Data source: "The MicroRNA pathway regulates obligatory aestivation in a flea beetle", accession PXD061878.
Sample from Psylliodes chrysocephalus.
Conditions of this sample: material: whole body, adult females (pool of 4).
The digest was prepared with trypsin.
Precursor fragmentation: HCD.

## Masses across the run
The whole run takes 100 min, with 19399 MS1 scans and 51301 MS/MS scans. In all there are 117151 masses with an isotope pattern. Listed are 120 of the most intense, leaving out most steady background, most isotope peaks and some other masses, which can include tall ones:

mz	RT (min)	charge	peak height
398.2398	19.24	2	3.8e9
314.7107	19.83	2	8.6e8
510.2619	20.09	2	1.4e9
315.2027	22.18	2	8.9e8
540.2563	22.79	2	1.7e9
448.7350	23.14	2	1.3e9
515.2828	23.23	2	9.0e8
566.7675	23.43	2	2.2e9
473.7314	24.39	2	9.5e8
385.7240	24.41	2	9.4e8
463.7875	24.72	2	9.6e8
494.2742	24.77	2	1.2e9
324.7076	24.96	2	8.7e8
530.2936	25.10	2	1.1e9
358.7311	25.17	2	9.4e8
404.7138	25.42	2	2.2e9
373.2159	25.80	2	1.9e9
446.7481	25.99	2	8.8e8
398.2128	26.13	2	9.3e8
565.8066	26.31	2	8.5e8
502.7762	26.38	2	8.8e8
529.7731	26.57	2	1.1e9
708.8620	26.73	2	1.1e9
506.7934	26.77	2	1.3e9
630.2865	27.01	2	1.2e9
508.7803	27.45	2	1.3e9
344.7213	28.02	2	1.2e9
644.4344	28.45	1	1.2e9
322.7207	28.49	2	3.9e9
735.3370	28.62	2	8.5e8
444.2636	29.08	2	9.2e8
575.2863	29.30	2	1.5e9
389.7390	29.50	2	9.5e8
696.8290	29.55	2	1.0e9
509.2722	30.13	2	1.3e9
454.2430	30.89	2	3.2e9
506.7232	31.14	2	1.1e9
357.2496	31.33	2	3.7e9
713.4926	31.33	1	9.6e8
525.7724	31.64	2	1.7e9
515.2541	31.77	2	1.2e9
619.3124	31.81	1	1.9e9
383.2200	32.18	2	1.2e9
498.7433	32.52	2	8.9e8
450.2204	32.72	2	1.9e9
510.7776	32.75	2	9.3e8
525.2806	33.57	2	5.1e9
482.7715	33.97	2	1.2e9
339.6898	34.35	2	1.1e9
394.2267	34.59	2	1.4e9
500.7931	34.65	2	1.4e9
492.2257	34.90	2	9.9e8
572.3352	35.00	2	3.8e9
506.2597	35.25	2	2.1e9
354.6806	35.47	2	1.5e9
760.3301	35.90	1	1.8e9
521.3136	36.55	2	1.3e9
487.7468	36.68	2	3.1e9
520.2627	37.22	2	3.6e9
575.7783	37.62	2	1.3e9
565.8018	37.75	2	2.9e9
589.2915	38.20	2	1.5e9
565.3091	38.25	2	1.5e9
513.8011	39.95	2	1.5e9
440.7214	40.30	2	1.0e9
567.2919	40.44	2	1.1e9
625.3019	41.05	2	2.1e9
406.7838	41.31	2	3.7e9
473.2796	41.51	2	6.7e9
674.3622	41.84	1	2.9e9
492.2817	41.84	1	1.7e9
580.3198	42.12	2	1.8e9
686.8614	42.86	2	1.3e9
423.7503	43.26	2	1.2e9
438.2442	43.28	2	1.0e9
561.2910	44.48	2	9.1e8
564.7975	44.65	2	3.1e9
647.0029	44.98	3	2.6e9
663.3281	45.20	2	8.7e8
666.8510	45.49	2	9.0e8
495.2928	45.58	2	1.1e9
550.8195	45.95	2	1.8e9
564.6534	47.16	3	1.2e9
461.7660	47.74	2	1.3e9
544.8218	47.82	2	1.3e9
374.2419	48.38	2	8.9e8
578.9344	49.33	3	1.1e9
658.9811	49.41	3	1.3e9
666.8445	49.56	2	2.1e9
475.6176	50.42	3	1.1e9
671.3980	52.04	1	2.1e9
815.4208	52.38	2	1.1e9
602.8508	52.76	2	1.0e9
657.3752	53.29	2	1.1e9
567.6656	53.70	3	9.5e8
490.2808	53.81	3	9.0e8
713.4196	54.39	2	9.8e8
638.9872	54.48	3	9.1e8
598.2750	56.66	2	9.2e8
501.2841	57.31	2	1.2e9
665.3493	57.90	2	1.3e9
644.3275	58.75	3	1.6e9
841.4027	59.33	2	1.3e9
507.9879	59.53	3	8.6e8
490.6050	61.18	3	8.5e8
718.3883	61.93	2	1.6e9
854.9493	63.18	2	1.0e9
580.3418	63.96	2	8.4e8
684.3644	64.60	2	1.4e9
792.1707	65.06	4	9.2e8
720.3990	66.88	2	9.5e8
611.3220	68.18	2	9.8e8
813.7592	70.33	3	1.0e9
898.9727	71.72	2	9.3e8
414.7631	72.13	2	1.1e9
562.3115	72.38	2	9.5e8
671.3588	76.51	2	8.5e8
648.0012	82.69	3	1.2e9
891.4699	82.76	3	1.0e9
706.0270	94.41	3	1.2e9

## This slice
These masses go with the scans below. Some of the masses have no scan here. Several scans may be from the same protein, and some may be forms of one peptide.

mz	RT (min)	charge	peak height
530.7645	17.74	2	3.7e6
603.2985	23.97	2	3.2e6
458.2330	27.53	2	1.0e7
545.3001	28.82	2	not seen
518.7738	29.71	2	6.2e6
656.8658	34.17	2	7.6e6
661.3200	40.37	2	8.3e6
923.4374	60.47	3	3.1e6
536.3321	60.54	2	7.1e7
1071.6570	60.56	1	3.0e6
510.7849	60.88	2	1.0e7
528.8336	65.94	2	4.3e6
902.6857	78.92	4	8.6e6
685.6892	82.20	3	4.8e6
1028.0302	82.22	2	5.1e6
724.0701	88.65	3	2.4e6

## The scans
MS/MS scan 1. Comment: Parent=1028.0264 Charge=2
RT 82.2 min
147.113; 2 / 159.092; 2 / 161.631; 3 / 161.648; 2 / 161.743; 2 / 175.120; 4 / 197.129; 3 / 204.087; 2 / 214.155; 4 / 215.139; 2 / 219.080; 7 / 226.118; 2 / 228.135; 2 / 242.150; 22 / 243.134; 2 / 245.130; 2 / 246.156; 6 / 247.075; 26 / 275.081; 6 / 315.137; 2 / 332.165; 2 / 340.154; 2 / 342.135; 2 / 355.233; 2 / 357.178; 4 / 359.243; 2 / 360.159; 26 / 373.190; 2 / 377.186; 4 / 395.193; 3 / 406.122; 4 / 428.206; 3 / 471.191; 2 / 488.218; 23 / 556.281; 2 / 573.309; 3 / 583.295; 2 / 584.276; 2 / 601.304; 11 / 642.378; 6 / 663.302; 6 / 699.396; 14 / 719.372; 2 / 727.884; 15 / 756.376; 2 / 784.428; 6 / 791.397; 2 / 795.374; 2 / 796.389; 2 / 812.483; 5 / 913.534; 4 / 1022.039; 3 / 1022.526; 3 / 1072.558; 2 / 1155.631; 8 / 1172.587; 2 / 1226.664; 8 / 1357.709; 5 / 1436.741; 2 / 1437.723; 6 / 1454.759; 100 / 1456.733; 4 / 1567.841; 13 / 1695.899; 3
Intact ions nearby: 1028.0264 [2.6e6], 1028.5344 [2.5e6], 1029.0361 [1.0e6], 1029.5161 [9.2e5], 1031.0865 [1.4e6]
Ions assigned: y1 = 175.120, y2 = 246.156, y3 = 359.243, y5 = 642.378, y6 = 699.396, y7 = 812.483, y8 = 913.534, y10 = 1155.631, y11 = 1226.664, y12 = 1357.709, y13 = 1454.759, y13++ = 727.884, y14 = 1567.841, y14++ = 784.428, y15 = 1695.899, b2 = 247.075, b3 = 360.159, b4 = 488.218, b5 = 601.304, y13-H2O = 1436.741, y13-NH3 = 1437.723, y13-NH3++ = 719.372, b4-NH3 = 471.191, b5-H2O = 583.295, b5-NH3 = 584.276, a2 = 219.080, a3 = 332.165, a5 = 573.309, int. TL-H2O = 197.129, int. IQ-CO = 214.155, int. TL = 215.139, int. IQ = 242.150, int. MI = 245.130, int. IQL = 355.233, int. MIQ = 373.190, imm W = 159.092
Best hit: DMIQLPMAQNTLGPWIAR (99%)

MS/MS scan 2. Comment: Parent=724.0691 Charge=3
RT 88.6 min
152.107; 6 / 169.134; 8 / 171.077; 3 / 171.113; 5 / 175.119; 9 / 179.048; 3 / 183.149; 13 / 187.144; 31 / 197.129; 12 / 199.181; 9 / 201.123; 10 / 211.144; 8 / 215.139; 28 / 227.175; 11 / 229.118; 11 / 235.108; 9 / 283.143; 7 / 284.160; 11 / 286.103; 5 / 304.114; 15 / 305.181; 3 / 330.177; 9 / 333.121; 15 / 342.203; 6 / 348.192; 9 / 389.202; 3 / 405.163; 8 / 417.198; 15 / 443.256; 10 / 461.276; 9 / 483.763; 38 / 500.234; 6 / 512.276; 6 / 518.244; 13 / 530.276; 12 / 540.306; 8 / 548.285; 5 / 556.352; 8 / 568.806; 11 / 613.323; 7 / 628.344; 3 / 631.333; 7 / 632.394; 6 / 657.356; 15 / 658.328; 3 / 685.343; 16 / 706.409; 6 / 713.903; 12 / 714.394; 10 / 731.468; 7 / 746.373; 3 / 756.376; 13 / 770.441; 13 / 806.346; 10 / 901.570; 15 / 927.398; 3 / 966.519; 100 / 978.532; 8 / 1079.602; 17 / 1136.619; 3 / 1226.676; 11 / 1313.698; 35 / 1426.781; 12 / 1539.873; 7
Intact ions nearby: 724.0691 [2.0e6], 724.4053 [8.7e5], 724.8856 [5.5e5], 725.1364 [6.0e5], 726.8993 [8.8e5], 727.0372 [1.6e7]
Ions assigned: y1 = 175.119, y4 = 548.285, y5 = 685.343, y6 = 756.376, y8 = 966.519, y8++ = 483.763, y9 = 1079.602, y9++ = 540.306, y10 = 1226.676, y11 = 1313.698, y11++ = 657.356, y12 = 1426.781, y12++ = 713.903, y13 = 1539.873, y13++ = 770.441, y17++ = 978.532, b2 = 215.139, b5 = 518.244, b6 = 631.333, y4-H2O = 530.276, b2-H2O = 197.129, b3-H2O = 284.160, b5-H2O = 500.234, b6-H2O = 613.323, a2 = 187.144, int. LP-CO = 183.149, int. IL-CO = 199.181, int. IS = 201.123, int. LP = 211.144, int. IL = 227.175, int. DI = 229.118, int. SF = 235.108, int. STD-H2O = 286.103, int. STD = 304.114, int. DIL = 342.203, int. ISF = 348.192, int. TSTD = 405.163, int. STDI = 417.198, int. LISF = 461.276
Best hit: LTSTDILISFLPLAHMLER (99%)

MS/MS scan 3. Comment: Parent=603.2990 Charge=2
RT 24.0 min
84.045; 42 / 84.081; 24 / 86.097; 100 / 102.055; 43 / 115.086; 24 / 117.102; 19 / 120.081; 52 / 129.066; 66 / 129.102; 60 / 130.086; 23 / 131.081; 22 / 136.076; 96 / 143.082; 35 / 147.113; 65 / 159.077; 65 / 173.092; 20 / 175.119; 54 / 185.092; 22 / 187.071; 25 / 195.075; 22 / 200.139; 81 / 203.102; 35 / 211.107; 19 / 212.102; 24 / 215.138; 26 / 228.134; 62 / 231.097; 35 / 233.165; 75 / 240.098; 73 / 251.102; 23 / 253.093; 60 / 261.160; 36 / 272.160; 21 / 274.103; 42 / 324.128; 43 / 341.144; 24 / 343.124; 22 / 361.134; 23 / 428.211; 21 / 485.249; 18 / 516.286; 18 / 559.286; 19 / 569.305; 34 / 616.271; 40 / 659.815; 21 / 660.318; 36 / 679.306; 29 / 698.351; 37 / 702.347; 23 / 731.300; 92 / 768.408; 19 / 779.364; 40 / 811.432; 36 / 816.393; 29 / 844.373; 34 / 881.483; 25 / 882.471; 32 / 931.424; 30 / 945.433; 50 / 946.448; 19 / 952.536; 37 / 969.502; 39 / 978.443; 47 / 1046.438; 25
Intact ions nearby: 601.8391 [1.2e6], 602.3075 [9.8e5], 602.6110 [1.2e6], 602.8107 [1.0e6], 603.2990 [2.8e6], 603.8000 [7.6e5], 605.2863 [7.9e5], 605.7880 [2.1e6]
Ions assigned: y1 = 175.119, y5 = 516.286, y7 = 702.347, y8 = 816.393, y9 = 945.433, b2 = 261.160, a2 = 233.165, imm E-H2O = 84.045, imm L/I = 86.097, imm E = 102.055, imm F = 120.081
Best hit: FLENGEGNGIR (85%)

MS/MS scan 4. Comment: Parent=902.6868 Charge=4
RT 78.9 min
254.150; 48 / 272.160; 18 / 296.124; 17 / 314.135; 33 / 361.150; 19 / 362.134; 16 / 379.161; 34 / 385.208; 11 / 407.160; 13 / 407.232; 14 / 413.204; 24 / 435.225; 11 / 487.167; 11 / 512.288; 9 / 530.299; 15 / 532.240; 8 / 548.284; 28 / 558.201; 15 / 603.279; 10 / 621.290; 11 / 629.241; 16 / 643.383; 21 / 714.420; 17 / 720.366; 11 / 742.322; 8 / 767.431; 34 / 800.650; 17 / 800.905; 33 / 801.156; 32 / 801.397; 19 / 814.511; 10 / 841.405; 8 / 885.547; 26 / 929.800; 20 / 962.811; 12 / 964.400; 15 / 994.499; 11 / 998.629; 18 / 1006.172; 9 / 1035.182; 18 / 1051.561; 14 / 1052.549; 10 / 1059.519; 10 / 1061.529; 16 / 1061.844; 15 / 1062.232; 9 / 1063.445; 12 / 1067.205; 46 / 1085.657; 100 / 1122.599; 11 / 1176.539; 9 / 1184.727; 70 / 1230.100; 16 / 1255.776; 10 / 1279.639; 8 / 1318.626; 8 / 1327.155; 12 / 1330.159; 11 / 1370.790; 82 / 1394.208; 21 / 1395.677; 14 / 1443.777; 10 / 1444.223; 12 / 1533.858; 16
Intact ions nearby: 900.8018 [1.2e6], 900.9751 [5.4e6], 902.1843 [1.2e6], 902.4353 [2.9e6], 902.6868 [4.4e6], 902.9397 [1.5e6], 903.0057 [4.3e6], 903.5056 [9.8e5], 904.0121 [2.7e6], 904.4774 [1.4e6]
Ions assigned: y4 = 548.284, y8 = 1051.561, y9 = 1122.599, y17++ = 1059.519, y20++ = 1230.100, y21++ = 1279.639, y22++ = 1330.159, y24++ = 1394.208, y24+++ = 929.800, y25+++ = 962.811, y28+++ = 1067.205, b4 = 407.160, a4 = 379.161
Best hit: GDAYPSEVGATVNQVMHELNFSHAYQLVWQSK isolated at M+2 (90%)

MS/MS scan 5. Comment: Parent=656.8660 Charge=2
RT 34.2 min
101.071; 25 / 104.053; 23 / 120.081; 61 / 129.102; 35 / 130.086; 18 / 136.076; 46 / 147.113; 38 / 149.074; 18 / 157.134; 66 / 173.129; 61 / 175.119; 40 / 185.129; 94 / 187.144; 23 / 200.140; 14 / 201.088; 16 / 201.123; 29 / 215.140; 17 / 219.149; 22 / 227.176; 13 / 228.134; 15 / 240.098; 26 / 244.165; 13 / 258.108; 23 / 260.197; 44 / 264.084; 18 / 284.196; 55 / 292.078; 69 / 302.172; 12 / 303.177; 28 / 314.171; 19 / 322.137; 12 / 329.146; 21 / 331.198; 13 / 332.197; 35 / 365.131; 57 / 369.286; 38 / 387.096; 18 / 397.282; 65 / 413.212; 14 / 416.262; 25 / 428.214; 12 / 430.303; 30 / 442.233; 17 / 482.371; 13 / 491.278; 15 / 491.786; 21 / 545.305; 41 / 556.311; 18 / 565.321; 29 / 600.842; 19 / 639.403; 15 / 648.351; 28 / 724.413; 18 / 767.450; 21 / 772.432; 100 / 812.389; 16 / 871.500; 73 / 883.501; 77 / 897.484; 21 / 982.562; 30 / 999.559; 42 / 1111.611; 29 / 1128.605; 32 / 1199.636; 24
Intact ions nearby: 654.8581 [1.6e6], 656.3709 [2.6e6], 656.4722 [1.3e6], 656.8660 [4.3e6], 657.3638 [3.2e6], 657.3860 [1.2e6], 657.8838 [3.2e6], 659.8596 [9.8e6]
Ions assigned: y1 = 175.119, y2 = 303.177, y3 = 416.262, y4 = 545.305, y6 = 772.432, y7 = 871.500, y8 = 999.559, y9 = 1128.605, y10 = 1199.636, b2 = 185.129, b3 = 314.171, b4 = 442.233, y8-H2O++ = 491.278, a2 = 157.134, parent-NH3++ = 648.351, int. AEQ = 329.146, int. AEQV = 428.214, imm Q = 101.071
Best hit: IAEQVNLEIQR (99%)

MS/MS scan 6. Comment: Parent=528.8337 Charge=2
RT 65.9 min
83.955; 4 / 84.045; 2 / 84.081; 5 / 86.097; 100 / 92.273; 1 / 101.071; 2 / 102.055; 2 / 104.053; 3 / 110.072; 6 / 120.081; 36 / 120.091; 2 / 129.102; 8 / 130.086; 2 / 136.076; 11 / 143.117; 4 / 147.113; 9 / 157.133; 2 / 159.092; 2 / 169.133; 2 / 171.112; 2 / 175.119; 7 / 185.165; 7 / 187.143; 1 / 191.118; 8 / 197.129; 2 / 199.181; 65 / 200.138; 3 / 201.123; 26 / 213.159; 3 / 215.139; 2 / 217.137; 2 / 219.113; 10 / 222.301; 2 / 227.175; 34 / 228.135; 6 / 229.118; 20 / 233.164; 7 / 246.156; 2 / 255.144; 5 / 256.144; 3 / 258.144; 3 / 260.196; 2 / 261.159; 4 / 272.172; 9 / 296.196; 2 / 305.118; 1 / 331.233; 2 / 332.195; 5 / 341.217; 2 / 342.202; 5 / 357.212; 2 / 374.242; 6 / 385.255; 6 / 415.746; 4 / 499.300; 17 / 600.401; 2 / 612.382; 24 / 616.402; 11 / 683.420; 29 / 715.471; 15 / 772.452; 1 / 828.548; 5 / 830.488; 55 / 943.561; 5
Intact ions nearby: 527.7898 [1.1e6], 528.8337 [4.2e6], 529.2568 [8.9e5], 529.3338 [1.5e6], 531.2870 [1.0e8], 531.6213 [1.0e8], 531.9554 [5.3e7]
Ions assigned: y1 = 175.119, y2 = 272.172, y3 = 385.255, y4 = 499.300, y5 = 612.382, y6 = 683.420, y7 = 830.488, y7++ = 415.746, y8 = 943.561, b2 = 227.175, b3 = 374.242, y2-NH3 = 255.144, a2 = 199.181, int. FA-CO = 191.118, int. LN-CO = 200.138, int. FA = 219.113, int. LN = 228.135, int. LF-CO = 233.164, int. LF = 261.159, int. LFA = 332.195, int. LNL = 341.217, imm L/I = 86.097, imm F = 120.081
Best hit: LLFALNLPR (99%)

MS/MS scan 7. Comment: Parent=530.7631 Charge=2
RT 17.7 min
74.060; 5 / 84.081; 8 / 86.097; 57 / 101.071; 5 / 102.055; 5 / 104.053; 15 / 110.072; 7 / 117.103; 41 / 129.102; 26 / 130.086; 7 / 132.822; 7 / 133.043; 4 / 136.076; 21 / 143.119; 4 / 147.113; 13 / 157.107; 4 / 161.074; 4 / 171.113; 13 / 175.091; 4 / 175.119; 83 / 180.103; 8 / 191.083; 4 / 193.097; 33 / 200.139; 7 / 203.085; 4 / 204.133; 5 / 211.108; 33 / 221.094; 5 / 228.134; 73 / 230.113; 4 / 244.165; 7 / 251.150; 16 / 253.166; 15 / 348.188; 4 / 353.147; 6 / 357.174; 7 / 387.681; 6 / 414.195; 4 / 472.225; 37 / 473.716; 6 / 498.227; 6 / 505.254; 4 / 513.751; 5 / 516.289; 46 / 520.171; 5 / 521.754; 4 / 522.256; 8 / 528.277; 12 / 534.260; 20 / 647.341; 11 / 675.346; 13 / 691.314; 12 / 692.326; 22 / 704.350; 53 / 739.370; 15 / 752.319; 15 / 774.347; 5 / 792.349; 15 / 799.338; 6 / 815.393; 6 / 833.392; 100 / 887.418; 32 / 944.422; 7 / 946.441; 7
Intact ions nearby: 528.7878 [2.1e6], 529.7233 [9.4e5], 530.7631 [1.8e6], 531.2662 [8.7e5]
Ions assigned: y1 = 175.119, y5 = 516.289, y7 = 704.350, y8 = 833.392, b2 = 228.134, b3 = 357.174, b4 = 414.195, y1-H2O = 157.107, y9-NH3 = 944.422, y9-H2O++ = 472.225, b2-NH3 = 211.108, a2 = 200.139, parent-H2O++ = 521.754, parent-NH3++ = 522.256, imm L/I = 86.097, imm Q = 101.071, imm E = 102.055, imm M = 104.053
Best hit: VQEGMGGNLR (98%)

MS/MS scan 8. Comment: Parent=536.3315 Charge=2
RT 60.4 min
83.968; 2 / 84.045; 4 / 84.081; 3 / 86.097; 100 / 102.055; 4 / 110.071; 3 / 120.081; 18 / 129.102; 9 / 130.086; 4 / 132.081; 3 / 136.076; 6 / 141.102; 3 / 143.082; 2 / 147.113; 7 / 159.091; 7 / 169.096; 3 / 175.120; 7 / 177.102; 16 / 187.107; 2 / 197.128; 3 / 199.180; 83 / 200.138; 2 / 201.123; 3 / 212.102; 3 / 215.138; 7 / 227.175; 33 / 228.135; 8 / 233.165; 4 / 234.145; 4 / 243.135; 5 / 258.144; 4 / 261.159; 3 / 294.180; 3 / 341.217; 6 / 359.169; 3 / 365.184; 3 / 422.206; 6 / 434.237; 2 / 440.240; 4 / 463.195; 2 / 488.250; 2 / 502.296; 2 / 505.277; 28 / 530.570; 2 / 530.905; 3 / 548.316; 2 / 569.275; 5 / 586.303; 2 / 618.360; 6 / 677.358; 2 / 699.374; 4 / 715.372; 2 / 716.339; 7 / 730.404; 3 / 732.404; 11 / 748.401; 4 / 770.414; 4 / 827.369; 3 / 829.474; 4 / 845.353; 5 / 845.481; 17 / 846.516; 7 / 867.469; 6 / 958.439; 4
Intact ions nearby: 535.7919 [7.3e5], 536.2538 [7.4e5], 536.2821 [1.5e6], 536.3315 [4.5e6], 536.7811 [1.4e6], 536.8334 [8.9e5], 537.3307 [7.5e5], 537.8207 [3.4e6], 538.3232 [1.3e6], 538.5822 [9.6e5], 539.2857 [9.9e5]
Ions assigned: y1 = 147.113, y2 = 294.180, y4 = 505.277, y5 = 618.360, y6 = 732.404, y7 = 845.481, b2 = 227.175, y1-H2O = 129.102, y1-NH3 = 130.086, y4-NH3 = 488.250, y6-NH3 = 715.372, a2 = 199.180, int. IN-CO = 200.138, int. PN = 212.102, int. IN = 228.135, int. IIN = 341.217, int. PNF = 359.169, imm K-NH3 = 84.081, imm L/I = 86.097, imm F = 120.081
Best hit: LIINLPNFK (99%)
Probably co-isolated: ILEFFGMSK, 2+, precursor 536.28. Ions: y2 = 234.145, y3 = 365.184, y4 = 422.206, y5 = 569.275, y6 = 716.339

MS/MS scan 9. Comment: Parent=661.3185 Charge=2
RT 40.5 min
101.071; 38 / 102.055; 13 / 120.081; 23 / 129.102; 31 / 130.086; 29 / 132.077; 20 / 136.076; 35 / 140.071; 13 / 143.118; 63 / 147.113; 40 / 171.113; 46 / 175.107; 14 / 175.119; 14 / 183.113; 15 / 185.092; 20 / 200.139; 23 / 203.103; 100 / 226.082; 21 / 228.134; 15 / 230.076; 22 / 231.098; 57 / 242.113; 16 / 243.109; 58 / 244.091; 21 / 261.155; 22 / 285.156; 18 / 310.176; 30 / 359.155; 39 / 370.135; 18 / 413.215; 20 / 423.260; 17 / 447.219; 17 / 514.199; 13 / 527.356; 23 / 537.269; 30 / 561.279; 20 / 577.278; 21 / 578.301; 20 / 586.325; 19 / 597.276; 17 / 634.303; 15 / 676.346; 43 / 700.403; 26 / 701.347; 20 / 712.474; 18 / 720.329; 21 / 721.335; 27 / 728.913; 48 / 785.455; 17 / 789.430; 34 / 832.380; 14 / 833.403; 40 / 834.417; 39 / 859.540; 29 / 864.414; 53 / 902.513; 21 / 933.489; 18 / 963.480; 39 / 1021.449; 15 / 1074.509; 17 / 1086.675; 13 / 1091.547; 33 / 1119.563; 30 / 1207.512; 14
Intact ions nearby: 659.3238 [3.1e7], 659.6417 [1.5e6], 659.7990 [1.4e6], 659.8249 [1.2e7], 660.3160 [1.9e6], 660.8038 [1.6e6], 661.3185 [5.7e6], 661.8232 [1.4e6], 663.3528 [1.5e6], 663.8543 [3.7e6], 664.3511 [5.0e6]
Ions assigned: y1 = 147.113, y2 = 310.176, y3 = 423.260, y4 = 586.325, y5 = 701.347, y6 = 864.414, y7 = 963.480, y8 = 1091.547, b2 = 231.098, b3 = 359.155, y1-H2O = 129.102, y1-NH3 = 130.086, y8-NH3 = 1074.509, y8-H2O++ = 537.269, a2 = 203.103, imm Q = 101.071, imm E = 102.055, imm Y = 136.076
Best hit: TEQVYDYLYK (99%)
Probably co-isolated: AVNQLGPSEGAVFGKPVLAK, 3+, precursor 661.37. Ions: b2 = 171.113, b3 = 285.156, b4 = 413.215, y5 = 527.356, y7 = 712.474, y8 = 859.540

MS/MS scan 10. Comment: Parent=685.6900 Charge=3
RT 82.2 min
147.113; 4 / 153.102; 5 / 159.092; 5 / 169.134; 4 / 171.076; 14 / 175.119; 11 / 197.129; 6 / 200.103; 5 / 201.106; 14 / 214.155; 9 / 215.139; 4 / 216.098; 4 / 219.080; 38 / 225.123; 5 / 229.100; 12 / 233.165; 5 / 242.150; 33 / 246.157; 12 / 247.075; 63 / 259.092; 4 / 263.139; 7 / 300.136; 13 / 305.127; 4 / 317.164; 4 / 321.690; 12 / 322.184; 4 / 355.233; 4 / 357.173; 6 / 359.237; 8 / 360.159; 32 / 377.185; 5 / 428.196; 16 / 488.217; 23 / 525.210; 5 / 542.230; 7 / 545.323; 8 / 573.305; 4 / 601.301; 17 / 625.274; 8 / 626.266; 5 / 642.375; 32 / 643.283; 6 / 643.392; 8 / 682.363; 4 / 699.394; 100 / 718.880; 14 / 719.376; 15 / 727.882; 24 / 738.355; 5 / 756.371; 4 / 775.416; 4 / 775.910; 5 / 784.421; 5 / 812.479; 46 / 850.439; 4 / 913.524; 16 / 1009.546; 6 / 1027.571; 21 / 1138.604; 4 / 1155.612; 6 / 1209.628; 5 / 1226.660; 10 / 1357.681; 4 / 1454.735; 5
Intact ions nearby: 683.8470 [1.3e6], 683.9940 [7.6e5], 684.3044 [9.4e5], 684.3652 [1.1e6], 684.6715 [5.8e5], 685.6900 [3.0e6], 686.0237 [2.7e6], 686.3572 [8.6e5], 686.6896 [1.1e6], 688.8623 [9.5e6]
Same neutral mass as scan 1, at another charge and at about the same time. Recurring here: that scan's y5, y6, y7, y8, y10, y11, y13++ and y14++.
Ions assigned: y1 = 175.119, y2 = 246.157, y3 = 359.237, y4 = 545.323, y5 = 642.375, y5++ = 321.690, y6 = 699.394, y7 = 812.479, y8 = 913.524, y9 = 1027.571, y10 = 1155.612, y11 = 1226.660, y13++ = 727.882, y14++ = 784.421, b2 = 247.075, b3 = 360.159, b4 = 488.217, b5 = 601.301, y6-NH3 = 682.363, y9-H2O = 1009.546, y10-NH3 = 1138.604, y11-NH3 = 1209.628, y13-H2O++ = 718.880, y13-NH3++ = 719.376, y14-H2O++ = 775.416, y14-NH3++ = 775.910, a2 = 219.080, a5 = 573.305, int. TL-H2O = 197.129, int. AQ = 200.103, int. PM-CO = 201.106, int. IQ-CO = 214.155, int. TL = 215.139, int. NT = 216.098, int. PM = 229.100, int. IQ = 242.150, int. PMA = 300.136, int. IQL = 355.233, int. PMAQ = 428.196, int. PMAQNT = 643.283, imm W = 159.092
Best hit: DMIQLPMAQNTLGPWIAR (99%)

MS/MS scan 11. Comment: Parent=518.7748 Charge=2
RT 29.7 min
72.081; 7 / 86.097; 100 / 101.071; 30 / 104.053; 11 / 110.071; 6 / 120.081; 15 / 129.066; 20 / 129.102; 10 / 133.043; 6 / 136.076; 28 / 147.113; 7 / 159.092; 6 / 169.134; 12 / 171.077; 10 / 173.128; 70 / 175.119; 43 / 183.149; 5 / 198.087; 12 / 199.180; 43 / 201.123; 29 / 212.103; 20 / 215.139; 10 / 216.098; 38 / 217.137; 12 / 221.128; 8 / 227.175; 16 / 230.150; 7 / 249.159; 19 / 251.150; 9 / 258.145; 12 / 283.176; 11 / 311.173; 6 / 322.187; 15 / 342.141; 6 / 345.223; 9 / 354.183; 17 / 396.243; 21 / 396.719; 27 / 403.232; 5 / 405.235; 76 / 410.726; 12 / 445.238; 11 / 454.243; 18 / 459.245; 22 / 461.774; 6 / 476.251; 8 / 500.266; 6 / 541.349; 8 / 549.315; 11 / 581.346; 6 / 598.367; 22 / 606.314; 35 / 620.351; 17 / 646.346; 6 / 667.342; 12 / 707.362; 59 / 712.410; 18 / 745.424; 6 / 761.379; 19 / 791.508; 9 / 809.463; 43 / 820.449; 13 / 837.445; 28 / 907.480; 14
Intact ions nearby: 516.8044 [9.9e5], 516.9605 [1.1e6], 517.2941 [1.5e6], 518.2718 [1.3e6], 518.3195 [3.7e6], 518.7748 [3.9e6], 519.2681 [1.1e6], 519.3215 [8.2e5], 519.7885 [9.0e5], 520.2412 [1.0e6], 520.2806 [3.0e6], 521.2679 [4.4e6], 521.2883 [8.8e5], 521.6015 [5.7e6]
Ions assigned: y1 = 175.119, y2 = 322.187, y3 = 459.245, y4 = 606.314, y5 = 707.362, y5++ = 354.183, y6 = 820.449, y6++ = 410.726, y7 = 907.480, y7++ = 454.243, b2 = 129.066, b3 = 216.098, y7-H2O++ = 445.238, b3-H2O = 198.087, b4-H2O = 311.173, a2 = 101.071, imm L/I = 86.097, imm H = 110.071, imm F = 120.081
Best hit: GASLTFHFR isolated at M+1 (99%)

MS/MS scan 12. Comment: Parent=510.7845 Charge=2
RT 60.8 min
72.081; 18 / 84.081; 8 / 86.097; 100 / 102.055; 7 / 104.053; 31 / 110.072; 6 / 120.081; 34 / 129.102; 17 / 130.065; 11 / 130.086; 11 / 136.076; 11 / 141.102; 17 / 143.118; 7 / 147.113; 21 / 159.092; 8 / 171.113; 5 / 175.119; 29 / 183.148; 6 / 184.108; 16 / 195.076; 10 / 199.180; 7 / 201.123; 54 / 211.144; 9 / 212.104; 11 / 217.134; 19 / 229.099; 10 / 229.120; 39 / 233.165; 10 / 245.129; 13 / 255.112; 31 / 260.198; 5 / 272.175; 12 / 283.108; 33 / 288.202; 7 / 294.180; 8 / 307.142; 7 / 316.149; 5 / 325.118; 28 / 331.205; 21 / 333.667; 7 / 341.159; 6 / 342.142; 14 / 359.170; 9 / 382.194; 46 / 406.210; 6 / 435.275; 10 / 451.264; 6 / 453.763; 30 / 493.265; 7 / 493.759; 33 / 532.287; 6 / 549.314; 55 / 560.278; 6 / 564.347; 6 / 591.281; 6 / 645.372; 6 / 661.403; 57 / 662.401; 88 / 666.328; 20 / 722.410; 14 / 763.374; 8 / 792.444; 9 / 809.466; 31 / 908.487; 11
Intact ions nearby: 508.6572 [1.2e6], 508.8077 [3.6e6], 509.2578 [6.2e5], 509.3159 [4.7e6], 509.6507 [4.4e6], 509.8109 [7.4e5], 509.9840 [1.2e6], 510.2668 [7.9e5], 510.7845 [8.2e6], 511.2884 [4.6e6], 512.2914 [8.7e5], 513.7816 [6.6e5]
Ions assigned: y1 = 175.119, y2 = 288.202, y3 = 435.275, y4 = 549.314, y5 = 662.401, y6 = 809.466, y7++ = 453.763, b2 = 212.104, b3 = 359.170, y4-NH3 = 532.287, y5-NH3 = 645.372, y6-NH3 = 792.444, b2-NH3 = 195.076, b3-H2O = 341.159, b3-NH3 = 342.142, a2 = 184.108, imm L/I = 86.097, imm F = 120.081
Best hit: NPFLNFLR (99%)

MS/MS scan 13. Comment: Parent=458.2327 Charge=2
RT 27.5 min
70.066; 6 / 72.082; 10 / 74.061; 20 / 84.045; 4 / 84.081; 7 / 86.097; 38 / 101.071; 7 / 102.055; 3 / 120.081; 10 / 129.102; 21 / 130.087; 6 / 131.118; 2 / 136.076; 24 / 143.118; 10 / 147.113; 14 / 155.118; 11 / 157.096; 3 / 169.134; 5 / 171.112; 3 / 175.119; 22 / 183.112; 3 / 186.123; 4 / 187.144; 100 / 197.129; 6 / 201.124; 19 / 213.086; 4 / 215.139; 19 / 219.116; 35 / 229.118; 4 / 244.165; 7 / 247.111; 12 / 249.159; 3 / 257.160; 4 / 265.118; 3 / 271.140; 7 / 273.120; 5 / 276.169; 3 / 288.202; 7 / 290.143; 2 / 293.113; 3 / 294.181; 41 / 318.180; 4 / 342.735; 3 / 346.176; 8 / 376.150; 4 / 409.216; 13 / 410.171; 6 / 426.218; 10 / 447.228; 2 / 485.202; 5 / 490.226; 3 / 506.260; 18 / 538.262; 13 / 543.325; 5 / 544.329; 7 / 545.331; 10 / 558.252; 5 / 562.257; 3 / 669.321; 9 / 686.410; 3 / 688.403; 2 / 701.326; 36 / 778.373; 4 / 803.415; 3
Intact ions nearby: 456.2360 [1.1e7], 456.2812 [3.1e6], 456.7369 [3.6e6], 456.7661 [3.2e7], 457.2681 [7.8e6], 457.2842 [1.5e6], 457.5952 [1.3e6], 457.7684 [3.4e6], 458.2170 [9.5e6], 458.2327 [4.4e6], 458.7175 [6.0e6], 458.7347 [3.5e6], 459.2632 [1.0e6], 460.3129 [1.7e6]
Ions assigned: y1 = 175.119, y3 = 409.216, y4 = 538.262, y5 = 701.326, b2 = 215.139, b2-H2O = 197.129, a1 = 74.061, a2 = 187.144, int. YE-CO = 265.118, int. YE = 293.113, imm E-H2O = 84.045, imm L/I = 86.097, imm E = 102.055, imm F = 120.081, imm Y = 136.076
Best hit: TLYESFR (95%)

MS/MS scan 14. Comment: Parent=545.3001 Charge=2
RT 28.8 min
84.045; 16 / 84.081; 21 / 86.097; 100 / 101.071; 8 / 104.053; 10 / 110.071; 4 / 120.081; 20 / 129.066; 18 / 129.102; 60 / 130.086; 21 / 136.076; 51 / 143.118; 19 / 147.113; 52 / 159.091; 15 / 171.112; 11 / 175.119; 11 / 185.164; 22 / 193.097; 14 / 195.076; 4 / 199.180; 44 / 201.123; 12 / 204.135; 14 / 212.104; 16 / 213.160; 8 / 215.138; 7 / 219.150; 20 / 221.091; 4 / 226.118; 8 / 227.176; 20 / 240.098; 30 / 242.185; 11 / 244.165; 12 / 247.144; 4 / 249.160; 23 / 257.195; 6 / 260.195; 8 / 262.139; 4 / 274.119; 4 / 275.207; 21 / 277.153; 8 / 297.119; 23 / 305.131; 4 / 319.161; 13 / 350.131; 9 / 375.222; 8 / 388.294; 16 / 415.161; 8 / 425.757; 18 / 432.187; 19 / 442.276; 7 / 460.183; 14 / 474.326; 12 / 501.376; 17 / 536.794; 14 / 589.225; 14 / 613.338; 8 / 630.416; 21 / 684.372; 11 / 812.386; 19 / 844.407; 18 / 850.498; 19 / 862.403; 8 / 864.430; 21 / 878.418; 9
Ions assigned: y1 = 147.113, y2 = 275.207, y3 = 388.294, y4 = 501.376, y5 = 630.416, y7 = 850.498, y7++ = 425.757, b2 = 240.098, b3 = 297.119, b4 = 460.183, b5 = 589.225, y1-H2O = 129.102, y1-NH3 = 130.086, y2-H2O = 257.195, a1 = 84.045, a2 = 212.104, a4 = 432.187, int. GY-CO = 193.097, int. LL-CO = 199.180, int. GY = 221.091, int. LL = 227.176, int. LK = 242.185, int. GYE = 350.131, imm K-NH3 = 84.081, imm L/I = 86.097, imm Q = 101.071, imm Y = 136.076
Best hit: (-17.03)-QQGYELLKK (99%)

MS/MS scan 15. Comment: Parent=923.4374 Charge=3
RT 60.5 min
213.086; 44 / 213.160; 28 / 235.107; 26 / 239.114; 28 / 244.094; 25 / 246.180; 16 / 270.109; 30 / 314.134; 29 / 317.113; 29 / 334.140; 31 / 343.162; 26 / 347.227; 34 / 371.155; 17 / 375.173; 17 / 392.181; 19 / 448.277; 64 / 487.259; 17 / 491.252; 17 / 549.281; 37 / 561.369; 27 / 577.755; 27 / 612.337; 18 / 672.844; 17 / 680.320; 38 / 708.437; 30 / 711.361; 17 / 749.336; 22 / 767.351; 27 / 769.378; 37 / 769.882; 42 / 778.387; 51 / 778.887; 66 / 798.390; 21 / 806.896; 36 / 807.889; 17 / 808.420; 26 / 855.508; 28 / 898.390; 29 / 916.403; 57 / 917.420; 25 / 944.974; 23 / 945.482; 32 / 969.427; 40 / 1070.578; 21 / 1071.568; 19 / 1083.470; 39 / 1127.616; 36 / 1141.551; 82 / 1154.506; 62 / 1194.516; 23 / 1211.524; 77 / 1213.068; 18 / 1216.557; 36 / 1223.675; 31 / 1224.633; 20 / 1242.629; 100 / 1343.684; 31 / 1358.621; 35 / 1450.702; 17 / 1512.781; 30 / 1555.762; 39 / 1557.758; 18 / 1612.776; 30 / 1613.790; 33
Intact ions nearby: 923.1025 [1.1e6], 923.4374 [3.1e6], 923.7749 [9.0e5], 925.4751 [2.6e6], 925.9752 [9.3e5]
Ions assigned: no ion series assigned
Best hit: none found

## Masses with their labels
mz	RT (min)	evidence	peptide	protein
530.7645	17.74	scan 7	VQEGMGGNLR	Long-chain-fatty-acid--CoA ligase (A0A9P0D4G9)
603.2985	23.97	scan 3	FLENGEGNGIR	-
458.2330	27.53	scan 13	TLYESFR	Long-chain-fatty-acid--CoA ligase (A0A9P0D4G9)
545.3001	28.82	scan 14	(-17.03)-QQGYELLKK	Proteasome subunit beta (A0A9P0CL60)
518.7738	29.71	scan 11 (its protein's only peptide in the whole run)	GASLTFHFR isolated at M+1	Trehalose 6-phosphate phosphatase (A0A9P0G3K2) (rests on one peptide)
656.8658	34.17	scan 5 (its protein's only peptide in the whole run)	IAEQVNLEIQR	Uncharacterized protein (A0A9P0D0I3) (rests on one peptide)
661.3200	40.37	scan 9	TEQVYDYLYK	Ferrochelatase (A0A9P0G699)
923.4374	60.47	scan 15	unknown	-
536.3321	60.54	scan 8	LIINLPNFK	Proteasome subunit beta (A0A9P0CL60)
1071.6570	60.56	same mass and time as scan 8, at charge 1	LIINLPNFK	Proteasome subunit beta (A0A9P0CL60)
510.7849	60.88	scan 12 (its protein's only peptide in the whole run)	NPFLNFLR	Protamine (A0A9P0D104) (rests on one peptide)
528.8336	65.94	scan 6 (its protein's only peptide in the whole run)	LLFALNLPR	Trafficking protein particle complex subunit 11 (A0A9P0D6H1) (rests on one peptide)
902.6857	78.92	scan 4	GDAYPSEVGATVNQVMHELNFSHAYQLVWQSK isolated at M+2	Ferrochelatase (A0A9P0G699)
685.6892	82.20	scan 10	DMIQLPMAQNTLGPWIAR	Ferrochelatase (A0A9P0G699)
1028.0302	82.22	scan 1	DMIQLPMAQNTLGPWIAR	Ferrochelatase (A0A9P0G699)
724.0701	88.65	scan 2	LTSTDILISFLPLAHMLER	Long-chain-fatty-acid--CoA ligase (A0A9P0D4G9)

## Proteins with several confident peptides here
- Scans 1, 4, 9 and 10: 3 peptides of Ferrochelatase (PSYICH_LOCUS4228, A0A9P0G699). These scans cover residues 52-61, 67-84 and 244-275 of its 395 residues.
- Scans 2, 7 and 13: 3 peptides of Long-chain-fatty-acid--CoA ligase (PSYICH_LOCUS9766, A0A9P0D4G9). These scans cover residues 58-64, 273-291 and 384-393 of its 661 residues.
- Scans 8 and 14: 2 peptides of Proteasome subunit beta (PSYICH_LOCUS4045, A0A9P0CL60). These scans cover residues 154-162 and 171-179 of its 200 residues.